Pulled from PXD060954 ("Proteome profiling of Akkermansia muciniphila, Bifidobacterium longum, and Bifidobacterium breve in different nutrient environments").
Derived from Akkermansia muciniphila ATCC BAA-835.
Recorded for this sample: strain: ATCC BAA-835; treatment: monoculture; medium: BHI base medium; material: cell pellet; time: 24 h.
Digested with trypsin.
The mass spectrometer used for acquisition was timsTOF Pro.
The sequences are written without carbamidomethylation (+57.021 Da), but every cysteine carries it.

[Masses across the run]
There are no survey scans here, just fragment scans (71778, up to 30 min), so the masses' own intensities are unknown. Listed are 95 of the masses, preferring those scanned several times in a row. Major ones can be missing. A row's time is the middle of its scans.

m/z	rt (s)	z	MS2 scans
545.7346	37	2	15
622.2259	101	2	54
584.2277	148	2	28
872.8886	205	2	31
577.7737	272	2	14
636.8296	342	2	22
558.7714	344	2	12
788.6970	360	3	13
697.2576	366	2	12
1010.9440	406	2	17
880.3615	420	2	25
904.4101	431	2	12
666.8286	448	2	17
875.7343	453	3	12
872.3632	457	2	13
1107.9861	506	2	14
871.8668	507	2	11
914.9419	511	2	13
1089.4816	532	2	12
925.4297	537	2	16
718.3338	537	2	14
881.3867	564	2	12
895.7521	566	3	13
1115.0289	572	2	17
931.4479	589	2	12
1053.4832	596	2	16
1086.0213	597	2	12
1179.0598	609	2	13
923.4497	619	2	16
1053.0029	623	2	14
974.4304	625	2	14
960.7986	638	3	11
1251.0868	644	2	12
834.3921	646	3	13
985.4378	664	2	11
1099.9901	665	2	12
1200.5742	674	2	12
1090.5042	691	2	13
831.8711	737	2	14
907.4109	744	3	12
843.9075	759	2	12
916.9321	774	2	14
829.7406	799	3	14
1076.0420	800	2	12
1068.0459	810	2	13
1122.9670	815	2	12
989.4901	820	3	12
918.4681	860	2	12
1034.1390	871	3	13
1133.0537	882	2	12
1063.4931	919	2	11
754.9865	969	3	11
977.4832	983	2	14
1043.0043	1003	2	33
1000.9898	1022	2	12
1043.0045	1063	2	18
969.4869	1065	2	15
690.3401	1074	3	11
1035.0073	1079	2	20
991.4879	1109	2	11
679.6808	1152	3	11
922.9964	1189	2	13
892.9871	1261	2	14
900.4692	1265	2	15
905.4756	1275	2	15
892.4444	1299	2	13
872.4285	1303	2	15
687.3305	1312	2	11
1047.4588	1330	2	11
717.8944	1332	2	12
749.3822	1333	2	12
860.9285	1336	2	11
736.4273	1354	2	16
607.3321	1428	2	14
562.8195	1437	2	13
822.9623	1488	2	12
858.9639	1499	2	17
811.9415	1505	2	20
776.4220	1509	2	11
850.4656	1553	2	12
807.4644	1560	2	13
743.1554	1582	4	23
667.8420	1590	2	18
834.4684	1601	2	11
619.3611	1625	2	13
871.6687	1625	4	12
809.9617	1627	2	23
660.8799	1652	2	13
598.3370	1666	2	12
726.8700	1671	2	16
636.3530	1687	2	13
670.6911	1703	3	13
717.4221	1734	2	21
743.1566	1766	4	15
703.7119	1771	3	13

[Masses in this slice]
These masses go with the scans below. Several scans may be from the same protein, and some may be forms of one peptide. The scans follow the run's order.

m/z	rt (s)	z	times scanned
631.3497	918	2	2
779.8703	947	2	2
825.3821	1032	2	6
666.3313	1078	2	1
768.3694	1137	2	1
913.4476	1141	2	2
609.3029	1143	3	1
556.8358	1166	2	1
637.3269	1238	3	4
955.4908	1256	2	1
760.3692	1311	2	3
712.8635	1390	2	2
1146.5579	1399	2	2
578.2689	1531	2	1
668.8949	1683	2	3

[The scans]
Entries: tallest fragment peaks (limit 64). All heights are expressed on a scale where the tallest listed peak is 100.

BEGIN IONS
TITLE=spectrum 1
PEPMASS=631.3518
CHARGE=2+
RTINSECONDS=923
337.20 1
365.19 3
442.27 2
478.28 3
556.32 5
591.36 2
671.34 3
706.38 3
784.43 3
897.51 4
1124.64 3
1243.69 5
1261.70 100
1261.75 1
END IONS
Peak identities:
442.27 y4
556.32 y5 +N
671.34 y6 +D
784.43 y7 +I
897.51 y8 +L
1124.64 y11 +GGL
365.19 b4
478.28 b5 +L
591.36 b6 +I
706.38 b7 +D
1261.70 precursor
Proposed sequence: HGGLLIDNPGIR (99%)

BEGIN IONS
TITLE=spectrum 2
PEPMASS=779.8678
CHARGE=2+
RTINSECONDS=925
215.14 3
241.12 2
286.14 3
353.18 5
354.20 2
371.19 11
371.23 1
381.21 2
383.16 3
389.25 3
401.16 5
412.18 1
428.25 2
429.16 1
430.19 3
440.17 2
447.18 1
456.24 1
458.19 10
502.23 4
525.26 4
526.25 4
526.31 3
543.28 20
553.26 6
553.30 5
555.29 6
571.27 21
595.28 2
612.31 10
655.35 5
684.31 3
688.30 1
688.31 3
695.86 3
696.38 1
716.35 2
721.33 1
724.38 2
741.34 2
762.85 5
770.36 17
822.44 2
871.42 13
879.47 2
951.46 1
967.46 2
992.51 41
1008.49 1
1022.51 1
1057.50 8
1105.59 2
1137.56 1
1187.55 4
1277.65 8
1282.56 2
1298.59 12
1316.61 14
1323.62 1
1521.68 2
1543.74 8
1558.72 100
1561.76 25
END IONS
Peak identities:
389.25 y3 +TLR
526.31 y4 +H
655.35 y5 +E
871.42 y7 +TD
1057.50 y8 +W
1316.61 y10 +QM
371.19 b3 +EIQ
502.23 b4 +M
688.31 b5 +W
1298.59 y10-H2O
353.18 b3-H2O
215.14 a2
1558.72 precursor
Proposed sequence: EIQMWTDEHTLR (99%)

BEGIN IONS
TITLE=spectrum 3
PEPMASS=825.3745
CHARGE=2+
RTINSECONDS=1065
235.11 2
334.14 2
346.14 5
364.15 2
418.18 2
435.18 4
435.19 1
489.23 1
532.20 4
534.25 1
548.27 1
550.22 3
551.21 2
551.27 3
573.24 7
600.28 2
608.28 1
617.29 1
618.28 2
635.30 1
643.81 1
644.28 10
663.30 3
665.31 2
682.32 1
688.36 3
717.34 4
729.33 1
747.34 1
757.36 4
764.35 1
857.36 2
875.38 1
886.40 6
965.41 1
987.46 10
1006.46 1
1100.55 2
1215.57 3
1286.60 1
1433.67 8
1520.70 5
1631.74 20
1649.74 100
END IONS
Peak identities:
573.24 y4
644.28 y5 +A
757.36 y6 +L
886.40 y7 +E
987.46 y8 +T
1100.55 y9 +L
1215.57 y10 +D
608.28 y10^2
1286.60 y11 +A
643.81 y11^2
1433.67 y12 +F
717.34 y12^2
1520.70 y13 +S
364.15 b3 +ESF
435.19 b4 +A
550.22 b5 +D
663.30 b6 +L
764.35 b7 +T
1006.46 b9 +EL
418.18 y3-H2O
346.14 b3-H2O
532.20 b5-H2O
875.38 b8-H2O
635.30 a6
1649.74 precursor
334.14 internal-FAD
Proposed sequence: ESFADLTELAHECK (99%)

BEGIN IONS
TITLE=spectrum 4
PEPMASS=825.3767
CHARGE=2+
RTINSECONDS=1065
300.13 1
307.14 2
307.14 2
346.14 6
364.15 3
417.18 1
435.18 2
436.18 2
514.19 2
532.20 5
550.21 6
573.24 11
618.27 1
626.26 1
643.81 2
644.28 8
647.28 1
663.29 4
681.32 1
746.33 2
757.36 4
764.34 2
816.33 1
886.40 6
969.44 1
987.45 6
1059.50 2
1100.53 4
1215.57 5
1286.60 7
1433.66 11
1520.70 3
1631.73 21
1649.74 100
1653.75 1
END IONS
The same precursor as scan 3 and at about the same time. Recurring here: scan 3's y7, y8, y9, y10, y11, y11^2, y12 and y13.
Peak identities:
307.14 y2 +CK
436.18 y3 +E
573.24 y4 +H
644.28 y5 +A
757.36 y6 +L
886.40 y7 +E
987.45 y8 +T
1100.53 y9 +L
1215.57 y10 +D
1286.60 y11 +A
643.81 y11^2
1433.66 y12 +F
1520.70 y13 +S
364.15 b3 +ESF
435.18 b4 +A
550.21 b5 +D
663.29 b6 +L
764.34 b7 +T
969.44 y8-H2O
346.14 b3-H2O
417.18 b4-H2O
532.20 b5-H2O
746.33 b7-H2O
1059.50 b10-H2O
1649.74 precursor
Proposed sequence: ESFADLTELAHECK (99%)

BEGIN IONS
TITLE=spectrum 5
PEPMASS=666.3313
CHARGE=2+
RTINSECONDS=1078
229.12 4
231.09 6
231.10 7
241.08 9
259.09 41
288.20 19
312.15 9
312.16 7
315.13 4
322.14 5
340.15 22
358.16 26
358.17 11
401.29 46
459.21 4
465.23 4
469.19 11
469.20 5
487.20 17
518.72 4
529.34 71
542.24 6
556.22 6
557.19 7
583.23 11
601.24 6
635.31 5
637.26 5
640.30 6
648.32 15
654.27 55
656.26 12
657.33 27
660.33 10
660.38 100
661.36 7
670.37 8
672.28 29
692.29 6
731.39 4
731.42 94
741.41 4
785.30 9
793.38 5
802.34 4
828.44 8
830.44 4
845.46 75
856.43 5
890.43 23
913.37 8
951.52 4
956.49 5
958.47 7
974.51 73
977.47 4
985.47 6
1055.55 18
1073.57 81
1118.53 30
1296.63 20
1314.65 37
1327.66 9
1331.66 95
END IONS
Peak identities:
288.20 y2 +LR
401.29 y3 +I
529.34 y4 +Q
660.38 y5 +M
731.42 y6 +A
845.46 y7 +N
974.51 y8 +E
1073.57 y9 +V
259.09 b2 +EE
358.16 b3 +V
487.20 b4 +E
601.24 b5 +N
672.28 b6 +A
828.44 y7-NH3
956.49 y8-H2O
241.08 b2-H2O
340.15 b3-H2O
583.23 b5-H2O
654.27 b6-H2O
913.37 b8-H2O
231.10 a2
459.21 a4
657.33 precursor-H2O^2
1331.66 precursor
Proposed sequence: EEVENAMQILR (99%)

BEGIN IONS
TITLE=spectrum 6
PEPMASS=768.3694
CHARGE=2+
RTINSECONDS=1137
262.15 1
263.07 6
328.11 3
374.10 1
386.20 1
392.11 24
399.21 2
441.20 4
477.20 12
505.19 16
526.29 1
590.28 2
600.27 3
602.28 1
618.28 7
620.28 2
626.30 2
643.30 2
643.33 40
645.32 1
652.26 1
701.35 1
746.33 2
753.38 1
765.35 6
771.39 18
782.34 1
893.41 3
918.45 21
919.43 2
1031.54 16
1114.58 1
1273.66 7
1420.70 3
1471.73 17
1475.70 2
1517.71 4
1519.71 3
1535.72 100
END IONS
Peak identities:
262.15 y2 +SR
399.21 y3 +H
643.33 y5 +PF
771.39 y6 +Q
386.20 y6^2
918.45 y7 +F
1031.54 y8 +L
1273.66 y10 +EI
1420.70 y11 +M[+15.9949]
263.07 b2 +DM[+15.9949]
392.11 b3 +E
505.19 b4 +I
618.28 b5 +L
765.35 b6 +F
893.41 b7 +Q
626.30 y5-NH3
753.38 y6-H2O
328.11 b3-CH4SO
374.10 b3-H2O
441.20 b4-CH4SO
600.27 b5-H2O
701.35 b6-CH4SO
477.20 a4
1535.72 precursor
Proposed sequence: DM[+15.9949]EILFQPFHSR (99%)

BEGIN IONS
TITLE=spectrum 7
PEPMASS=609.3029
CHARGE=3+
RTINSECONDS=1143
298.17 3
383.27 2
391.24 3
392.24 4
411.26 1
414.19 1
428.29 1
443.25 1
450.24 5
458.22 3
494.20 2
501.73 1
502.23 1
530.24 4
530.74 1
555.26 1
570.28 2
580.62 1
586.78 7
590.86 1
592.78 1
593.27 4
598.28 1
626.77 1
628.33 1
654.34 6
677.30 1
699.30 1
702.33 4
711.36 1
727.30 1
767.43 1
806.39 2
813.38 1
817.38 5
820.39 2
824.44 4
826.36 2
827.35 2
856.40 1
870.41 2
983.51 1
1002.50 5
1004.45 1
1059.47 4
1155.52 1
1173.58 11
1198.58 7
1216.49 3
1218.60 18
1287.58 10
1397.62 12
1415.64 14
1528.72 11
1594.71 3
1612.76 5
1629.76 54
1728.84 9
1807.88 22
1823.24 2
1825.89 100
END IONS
Peak identities:
450.24 y3 +FQR
702.33 y5 +DH
501.73 y7^2 +WN
1059.47 y8 +G
530.24 y8^2
586.78 y9^2 +L
1287.58 y10 +D
1415.64 y11 +Q
1528.72 y12 +L
1629.76 y13 +T
1728.84 y14 +V
298.17 b3 +PVT
411.26 b4 +L
654.34 b6 +QD
767.43 b7 +L
824.44 b8 +G
570.28 y4-NH3
1155.52 y9-NH3
1397.62 y11-H2O
1612.76 y13-NH3
806.39 y13-H2O^2
856.40 y14-NH3^2
817.38 b14-H2O^2
383.27 a4
1825.89 precursor
414.19 internal-QDLG
458.22 internal-TLQD
502.23 y7^2 M+1
Proposed sequence: PVTLQDLGWNDHFQR (99%)

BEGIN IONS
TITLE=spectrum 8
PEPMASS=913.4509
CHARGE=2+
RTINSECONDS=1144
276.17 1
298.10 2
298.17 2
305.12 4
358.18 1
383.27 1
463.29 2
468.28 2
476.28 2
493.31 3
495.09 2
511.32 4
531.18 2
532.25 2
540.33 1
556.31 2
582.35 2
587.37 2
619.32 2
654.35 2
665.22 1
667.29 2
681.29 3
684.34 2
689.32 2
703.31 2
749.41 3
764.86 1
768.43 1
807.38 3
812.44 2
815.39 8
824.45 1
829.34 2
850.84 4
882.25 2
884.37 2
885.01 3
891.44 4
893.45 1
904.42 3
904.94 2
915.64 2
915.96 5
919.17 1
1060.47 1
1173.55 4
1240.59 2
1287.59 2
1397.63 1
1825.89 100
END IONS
The same neutral mass as scan 7, at another charge and at about the same time. The peaks in common include that scan's b3, b6, b8 and y10.
Peak identities:
1287.59 y10
764.86 y12^2 +LQ
815.39 y13^2 +T
298.17 b3 +PVT
654.35 b6 +LQD
824.45 b8 +LG
1397.63 y11-H2O
749.41 b7-H2O
904.94 precursor-NH3^2
1825.89 precursor
Proposed sequence: PVTLQDLGWNDHFQR (90%)

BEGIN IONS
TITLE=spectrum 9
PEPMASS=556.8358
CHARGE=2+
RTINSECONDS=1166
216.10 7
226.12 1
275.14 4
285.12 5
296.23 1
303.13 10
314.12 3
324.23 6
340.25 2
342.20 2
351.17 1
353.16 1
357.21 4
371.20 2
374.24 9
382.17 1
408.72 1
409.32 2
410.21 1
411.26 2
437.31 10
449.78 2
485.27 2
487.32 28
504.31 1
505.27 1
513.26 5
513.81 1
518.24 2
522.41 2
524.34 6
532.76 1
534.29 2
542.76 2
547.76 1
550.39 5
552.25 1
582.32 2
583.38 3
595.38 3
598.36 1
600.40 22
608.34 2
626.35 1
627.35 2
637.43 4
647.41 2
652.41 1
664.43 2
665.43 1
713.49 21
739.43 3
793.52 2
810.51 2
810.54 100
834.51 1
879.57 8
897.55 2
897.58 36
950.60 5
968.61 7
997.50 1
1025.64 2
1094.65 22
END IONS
Peak identities:
374.24 y3 +LNK
487.32 y4 +L
600.40 y5 +I
713.49 y6 +L
810.54 y7 +P
897.58 y8 +S
968.61 y9 +A
1025.64 y10 +G
216.10 b3 +SGA
303.13 b4 +S
513.26 b6 +PL
626.35 b7 +I
739.43 b8 +L
357.21 y3-NH3
583.38 y5-NH3
793.52 y7-NH3
879.57 y8-H2O
950.60 y9-H2O
285.12 b4-H2O
382.17 b5-H2O
608.34 b7-H2O
834.51 b9-H2O
275.14 a4
485.27 a6
598.36 a7
324.23 internal-PLI
411.26 internal-SPLI
437.31 internal-PLIL
550.39 internal-PLILL
664.43 internal-PLILLN
Proposed sequence: SGASPLILLNK (99%)

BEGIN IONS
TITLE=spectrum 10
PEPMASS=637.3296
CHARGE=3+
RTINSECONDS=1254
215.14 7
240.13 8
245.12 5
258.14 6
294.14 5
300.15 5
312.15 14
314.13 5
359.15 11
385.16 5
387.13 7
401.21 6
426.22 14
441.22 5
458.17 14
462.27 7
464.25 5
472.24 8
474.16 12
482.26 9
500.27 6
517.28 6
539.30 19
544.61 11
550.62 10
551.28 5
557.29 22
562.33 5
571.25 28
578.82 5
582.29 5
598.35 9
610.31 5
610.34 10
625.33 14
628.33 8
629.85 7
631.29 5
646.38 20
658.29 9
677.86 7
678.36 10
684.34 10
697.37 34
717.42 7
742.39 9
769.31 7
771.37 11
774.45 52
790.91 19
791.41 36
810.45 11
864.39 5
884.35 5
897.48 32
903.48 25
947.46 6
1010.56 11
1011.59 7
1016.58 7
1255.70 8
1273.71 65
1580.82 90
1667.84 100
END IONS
Peak identities:
426.22 y3 +HNR
539.30 y4 +L
610.34 y5 +A
697.37 y6 +S
810.45 y7 +I
897.48 y8 +S
1010.56 y9 +I
562.33 y10^2 +I
677.86 y12^2 +CA
742.39 y13^2 +E
1580.82 y14 +P
790.91 y14^2
1667.84 y15 +S
312.15 b3-H2O
769.31 b7-H2O
215.14 a2
314.13 internal-SPE
387.13 internal-PEC
458.17 internal-PECA
474.16 internal-SPEC
571.25 internal-PECAI
678.36 y12^2 M+1
791.41 y14^2 M+1
Proposed sequence: ELSPECAIISISALHNR (99%)

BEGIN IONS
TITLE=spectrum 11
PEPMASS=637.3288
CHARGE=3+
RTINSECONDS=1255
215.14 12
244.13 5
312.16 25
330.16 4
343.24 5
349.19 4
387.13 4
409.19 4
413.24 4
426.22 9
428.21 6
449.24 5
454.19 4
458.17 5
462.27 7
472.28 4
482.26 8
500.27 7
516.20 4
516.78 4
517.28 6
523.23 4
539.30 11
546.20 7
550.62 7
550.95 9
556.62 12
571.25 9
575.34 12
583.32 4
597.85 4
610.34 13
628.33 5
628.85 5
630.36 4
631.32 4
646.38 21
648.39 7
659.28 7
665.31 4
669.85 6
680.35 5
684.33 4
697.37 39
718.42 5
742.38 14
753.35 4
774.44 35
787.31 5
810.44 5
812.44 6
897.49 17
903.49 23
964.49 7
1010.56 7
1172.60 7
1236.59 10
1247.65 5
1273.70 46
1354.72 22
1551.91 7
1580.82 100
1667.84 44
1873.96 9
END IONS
Same precursor as scan 10 and at about the same time. The peaks in common include scan 10's y5, y6, y7, y8, y9, y13^2, y14 and y15.
Peak identities:
426.22 y3 +HNR
539.30 y4 +L
610.34 y5 +A
697.37 y6 +S
349.19 y6^2
810.44 y7 +I
897.49 y8 +S
449.24 y8^2
1010.56 y9 +I
597.85 y11^2 +AI
1354.72 y12 +C
742.38 y13^2 +E
1580.82 y14 +P
1667.84 y15 +S
556.62 y15^3
330.16 b3 +ELS
787.31 b7
409.19 y3-NH3
680.35 y6-NH3
312.16 b3-H2O
215.14 a2
631.32 precursor-H2O^3
458.17 internal-PECA
571.25 internal-PECAI
684.33 internal-PECAII
Proposed sequence: ELSPECAIISISALHNR (99%)

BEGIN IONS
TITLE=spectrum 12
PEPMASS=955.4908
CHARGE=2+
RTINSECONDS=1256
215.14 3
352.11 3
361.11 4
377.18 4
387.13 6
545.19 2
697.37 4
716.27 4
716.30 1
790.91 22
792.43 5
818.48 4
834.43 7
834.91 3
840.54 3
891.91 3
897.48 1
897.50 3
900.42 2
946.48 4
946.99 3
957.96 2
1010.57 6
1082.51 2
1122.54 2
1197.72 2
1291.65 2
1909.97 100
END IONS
The same neutral mass as scan 10, in a different charge state and at about the same time. Shared peaks include that scan's y6, y8, y9 and y14^2.
Peak identities:
697.37 y6
897.50 y8 +SI
1010.57 y9 +I
790.91 y14^2
834.43 y15^2 +S
716.30 b6
900.42 b8 +AI
1082.51 b10-H2O
215.14 a2
946.48 precursor-H2O^2
946.99 precursor-NH3^2
1909.97 precursor
387.13 internal-PEC
Proposed sequence: ELSPECAIISISALHNR (90%)

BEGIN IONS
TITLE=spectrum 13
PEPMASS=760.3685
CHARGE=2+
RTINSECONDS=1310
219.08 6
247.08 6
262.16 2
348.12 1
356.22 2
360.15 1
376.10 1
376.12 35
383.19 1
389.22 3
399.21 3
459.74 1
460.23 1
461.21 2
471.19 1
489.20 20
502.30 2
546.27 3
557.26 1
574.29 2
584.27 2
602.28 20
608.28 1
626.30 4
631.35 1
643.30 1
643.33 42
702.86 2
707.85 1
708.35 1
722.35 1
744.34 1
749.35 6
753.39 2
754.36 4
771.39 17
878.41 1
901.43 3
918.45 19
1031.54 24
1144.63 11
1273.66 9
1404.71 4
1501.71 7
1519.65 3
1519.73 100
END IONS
Against scan 6, this peptide measures about 16.00 Da lighter. Shared peaks include scan 6's y3, y5, y6, y7, y8 and y10. Shifted by that mass: that scan's b2 to 247.08, b3 to 376.12, b4 to 489.20, b5 to 602.28, b6 to 749.35.
Peak identities:
399.21 y3 +HSR
546.27 y4 +F
643.33 y5 +P
771.39 y6 +Q
918.45 y7 +F
459.74 y7^2
1031.54 y8 +L
1144.63 y9 +I
1273.66 y10 +E
1404.71 y11 +M
702.86 y11^2
247.08 b2 +DM
376.12 b3 +E
489.20 b4 +I
602.28 b5 +L
749.35 b6 +F
626.30 y5-NH3
753.39 y6-H2O
754.36 y6-NH3
901.43 y7-NH3
471.19 b4-H2O
584.27 b5-H2O
219.08 a2
348.12 a3
461.21 a4
574.29 a5
1519.73 precursor
356.22 internal-EIL
389.22 internal-LFQ
502.30 internal-ILFQ
Proposed sequence: DMEILFQPFHSR (99%)

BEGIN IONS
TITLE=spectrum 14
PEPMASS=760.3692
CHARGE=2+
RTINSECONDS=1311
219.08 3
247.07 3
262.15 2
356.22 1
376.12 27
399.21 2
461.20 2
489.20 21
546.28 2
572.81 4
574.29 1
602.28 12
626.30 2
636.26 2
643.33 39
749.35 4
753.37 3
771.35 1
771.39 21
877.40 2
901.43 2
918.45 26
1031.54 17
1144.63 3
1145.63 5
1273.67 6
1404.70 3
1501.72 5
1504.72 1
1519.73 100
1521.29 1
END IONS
Same precursor as scan 13 and at about the same time. Shared peaks include scan 13's y4, y5, y6, y7, y8, y9, y10 and y11.
Peak identities:
262.15 y2 +SR
399.21 y3 +H
546.28 y4 +F
643.33 y5 +P
771.39 y6 +Q
918.45 y7 +F
1031.54 y8 +L
1144.63 y9 +I
572.81 y9^2
1273.67 y10 +E
1404.70 y11 +M
247.07 b2 +DM
376.12 b3 +E
489.20 b4 +I
602.28 b5 +L
749.35 b6 +F
877.40 b7 +Q
626.30 y5-NH3
901.43 y7-NH3
219.08 a2
461.20 a4
574.29 a5
1519.73 precursor
Proposed sequence: DMEILFQPFHSR (99%)

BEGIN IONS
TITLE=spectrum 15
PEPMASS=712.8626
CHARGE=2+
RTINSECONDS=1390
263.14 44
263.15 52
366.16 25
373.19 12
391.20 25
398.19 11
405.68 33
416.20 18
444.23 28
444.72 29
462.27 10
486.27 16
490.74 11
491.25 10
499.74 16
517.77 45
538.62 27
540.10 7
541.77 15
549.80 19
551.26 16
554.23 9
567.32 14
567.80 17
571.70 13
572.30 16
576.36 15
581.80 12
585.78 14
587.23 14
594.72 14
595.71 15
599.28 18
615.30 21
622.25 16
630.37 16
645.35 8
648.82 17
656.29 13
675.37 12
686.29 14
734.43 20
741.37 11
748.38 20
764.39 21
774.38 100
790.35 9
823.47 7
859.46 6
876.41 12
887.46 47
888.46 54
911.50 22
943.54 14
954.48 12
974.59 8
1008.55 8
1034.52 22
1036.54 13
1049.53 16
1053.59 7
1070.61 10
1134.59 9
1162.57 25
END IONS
Peak identities:
263.14 y2 +PF
391.20 y3 +Q
774.38 b6
887.46 b7 +L
444.23 b7^2
1034.52 b8 +F
517.77 b8^2
1162.57 b9 +Q
581.80 b9^2
373.19 y3-H2O
823.47 b7-CH4SO
859.46 a7
1134.59 a9
486.27 internal-LFQP
Proposed sequence: IRDM[+15.9949]EILFQPF (25%) or anything else (75%)

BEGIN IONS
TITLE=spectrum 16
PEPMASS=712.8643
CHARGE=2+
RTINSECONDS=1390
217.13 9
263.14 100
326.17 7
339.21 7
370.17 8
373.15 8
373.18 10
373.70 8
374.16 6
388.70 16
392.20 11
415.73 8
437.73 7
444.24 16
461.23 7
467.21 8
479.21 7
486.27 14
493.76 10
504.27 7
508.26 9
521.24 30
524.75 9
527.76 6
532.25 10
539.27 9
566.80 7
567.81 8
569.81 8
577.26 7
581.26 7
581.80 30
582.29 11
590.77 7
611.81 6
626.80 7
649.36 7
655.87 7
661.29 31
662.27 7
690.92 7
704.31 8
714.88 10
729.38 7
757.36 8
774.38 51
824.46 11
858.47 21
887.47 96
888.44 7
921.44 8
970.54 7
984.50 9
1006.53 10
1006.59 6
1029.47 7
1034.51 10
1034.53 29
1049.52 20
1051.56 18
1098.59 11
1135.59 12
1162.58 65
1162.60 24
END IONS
Peak identities:
263.14 y2 +PF
532.25 b4
661.29 b5 +E
774.38 b6 +I
887.47 b7 +L
444.24 b7^2
1034.53 b8 +F
1162.60 b9 +Q
581.80 b9^2
373.18 y3-H2O
521.24 y4-NH3
757.36 b6-NH3
1098.59 b9-CH4SO
1006.53 a8
486.27 internal-LFQP
Proposed sequence: IRDM[+15.9949]EILFQPF (99%)

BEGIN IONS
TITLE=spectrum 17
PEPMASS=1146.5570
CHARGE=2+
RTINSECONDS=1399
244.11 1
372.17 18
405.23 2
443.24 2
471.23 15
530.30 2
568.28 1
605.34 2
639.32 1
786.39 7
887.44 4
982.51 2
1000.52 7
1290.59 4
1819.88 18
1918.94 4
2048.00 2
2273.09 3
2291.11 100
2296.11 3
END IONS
Peak identities: nothing assigned
Proposed sequence: no reliable match
Seems to contain ions of: GWQVPAFTLPANCQDTVVMR/2 at m/z 1145.56, with b2 244.11, b3 372.17, y3 405.23, b4 471.23, b5 568.28, y5 605.34, b6 639.32, b7 786.39, b8 887.44, b9 1000.52, y11 1290.59, y16 1819.88, y17 1918.94

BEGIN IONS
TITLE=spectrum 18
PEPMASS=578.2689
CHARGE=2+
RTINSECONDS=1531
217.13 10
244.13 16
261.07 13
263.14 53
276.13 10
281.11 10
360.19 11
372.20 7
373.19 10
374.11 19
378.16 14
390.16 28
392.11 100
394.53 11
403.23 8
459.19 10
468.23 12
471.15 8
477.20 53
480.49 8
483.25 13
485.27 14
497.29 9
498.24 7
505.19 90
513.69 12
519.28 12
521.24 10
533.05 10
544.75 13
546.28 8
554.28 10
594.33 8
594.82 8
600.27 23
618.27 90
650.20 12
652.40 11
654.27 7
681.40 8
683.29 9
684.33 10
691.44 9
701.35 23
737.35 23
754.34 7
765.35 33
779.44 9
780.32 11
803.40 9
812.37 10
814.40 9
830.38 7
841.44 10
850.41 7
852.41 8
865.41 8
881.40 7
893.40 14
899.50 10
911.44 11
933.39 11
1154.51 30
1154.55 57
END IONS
Compared with scan 16, this peptide measures about 269.19 Da lighter. Shared peaks include scan 16's y2. Moved by the same mass: scan 16's b5 to 392.11 (b3 here), b6 to 505.19 (b4 here), b7 to 618.27 (b5 here), b8 to 765.35 (b6 here), b9 to 893.40 (b7 here).
Peak identities:
263.14 y2 +PF
392.11 b3 +DM[+15.9949]E
505.19 b4 +I
618.27 b5 +L
765.35 b6 +F
893.40 b7 +Q
521.24 y4-NH3
374.11 b3-H2O
554.28 b5-CH4SO
600.27 b5-H2O
701.35 b6-CH4SO
477.20 a4
737.35 a6
865.41 a7
390.16 internal-M[+15.9949]EI
Proposed sequence: DM[+15.9949]EILFQPF (95%)

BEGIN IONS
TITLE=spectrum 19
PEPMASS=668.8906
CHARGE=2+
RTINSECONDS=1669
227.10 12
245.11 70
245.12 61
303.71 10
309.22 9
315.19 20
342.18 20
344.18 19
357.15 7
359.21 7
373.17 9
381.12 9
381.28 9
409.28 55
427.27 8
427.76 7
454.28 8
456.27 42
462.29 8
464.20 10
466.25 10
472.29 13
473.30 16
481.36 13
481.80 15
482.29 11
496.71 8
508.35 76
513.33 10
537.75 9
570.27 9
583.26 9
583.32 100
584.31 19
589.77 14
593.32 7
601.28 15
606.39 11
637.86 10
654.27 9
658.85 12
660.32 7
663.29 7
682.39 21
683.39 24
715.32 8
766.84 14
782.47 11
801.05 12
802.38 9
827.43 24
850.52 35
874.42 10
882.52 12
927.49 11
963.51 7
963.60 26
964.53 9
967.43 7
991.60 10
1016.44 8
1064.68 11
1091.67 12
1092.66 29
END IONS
Peak identities: nothing assigned
Proposed sequence: no reliable match

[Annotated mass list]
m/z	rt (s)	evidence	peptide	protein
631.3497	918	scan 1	HGGLLIDNPGIR	rsgA
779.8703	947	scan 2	EIQMWTDEHTLR	rsgA
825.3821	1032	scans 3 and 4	ESFADLTELAHECK	rsgA
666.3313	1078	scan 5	EEVENAMQILR	rsgA
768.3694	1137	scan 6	DM[+15.9949]EILFQPFHSR	12-oxophytodienoate reductase (A0AAX0WIR2)
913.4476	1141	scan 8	PVTLQDLGWNDHFQR	rsgA
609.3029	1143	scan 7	PVTLQDLGWNDHFQR	rsgA
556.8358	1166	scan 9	SGASPLILLNK	rsgA
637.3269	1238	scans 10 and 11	ELSPECAIISISALHNR	rsgA
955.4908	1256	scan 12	ELSPECAIISISALHNR	rsgA
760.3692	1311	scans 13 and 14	DMEILFQPFHSR	12-oxophytodienoate reductase (A0AAX0WIR2)
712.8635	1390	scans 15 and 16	IRDM[+15.9949]EILFQPF	12-oxophytodienoate reductase (A0AAX0WIR2)
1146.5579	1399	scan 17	no label	-
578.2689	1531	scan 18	DM[+15.9949]EILFQPF	12-oxophytodienoate reductase (A0AAX0WIR2)
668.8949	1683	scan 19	no label	-

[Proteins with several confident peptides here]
- Scans 1, 2, 3, 4, 5, 7, 8, 9, 10, 11 and 12: 7 peptides of Small ribosomal subunit biogenesis GTPase RsgA (rsgA, B2UNU0). These scans cover residues 2-16, 143-153, 160-187 and 251-288 of its 373 residues.
- Scans 6, 13, 14, 16 and 18: 3 peptides of 12-oxophytodienoate reductase (CXT95_09850, A0AAX0WIR2). These scans cover residues 9-22 of its 378 residues. Scan 15 may belong here too.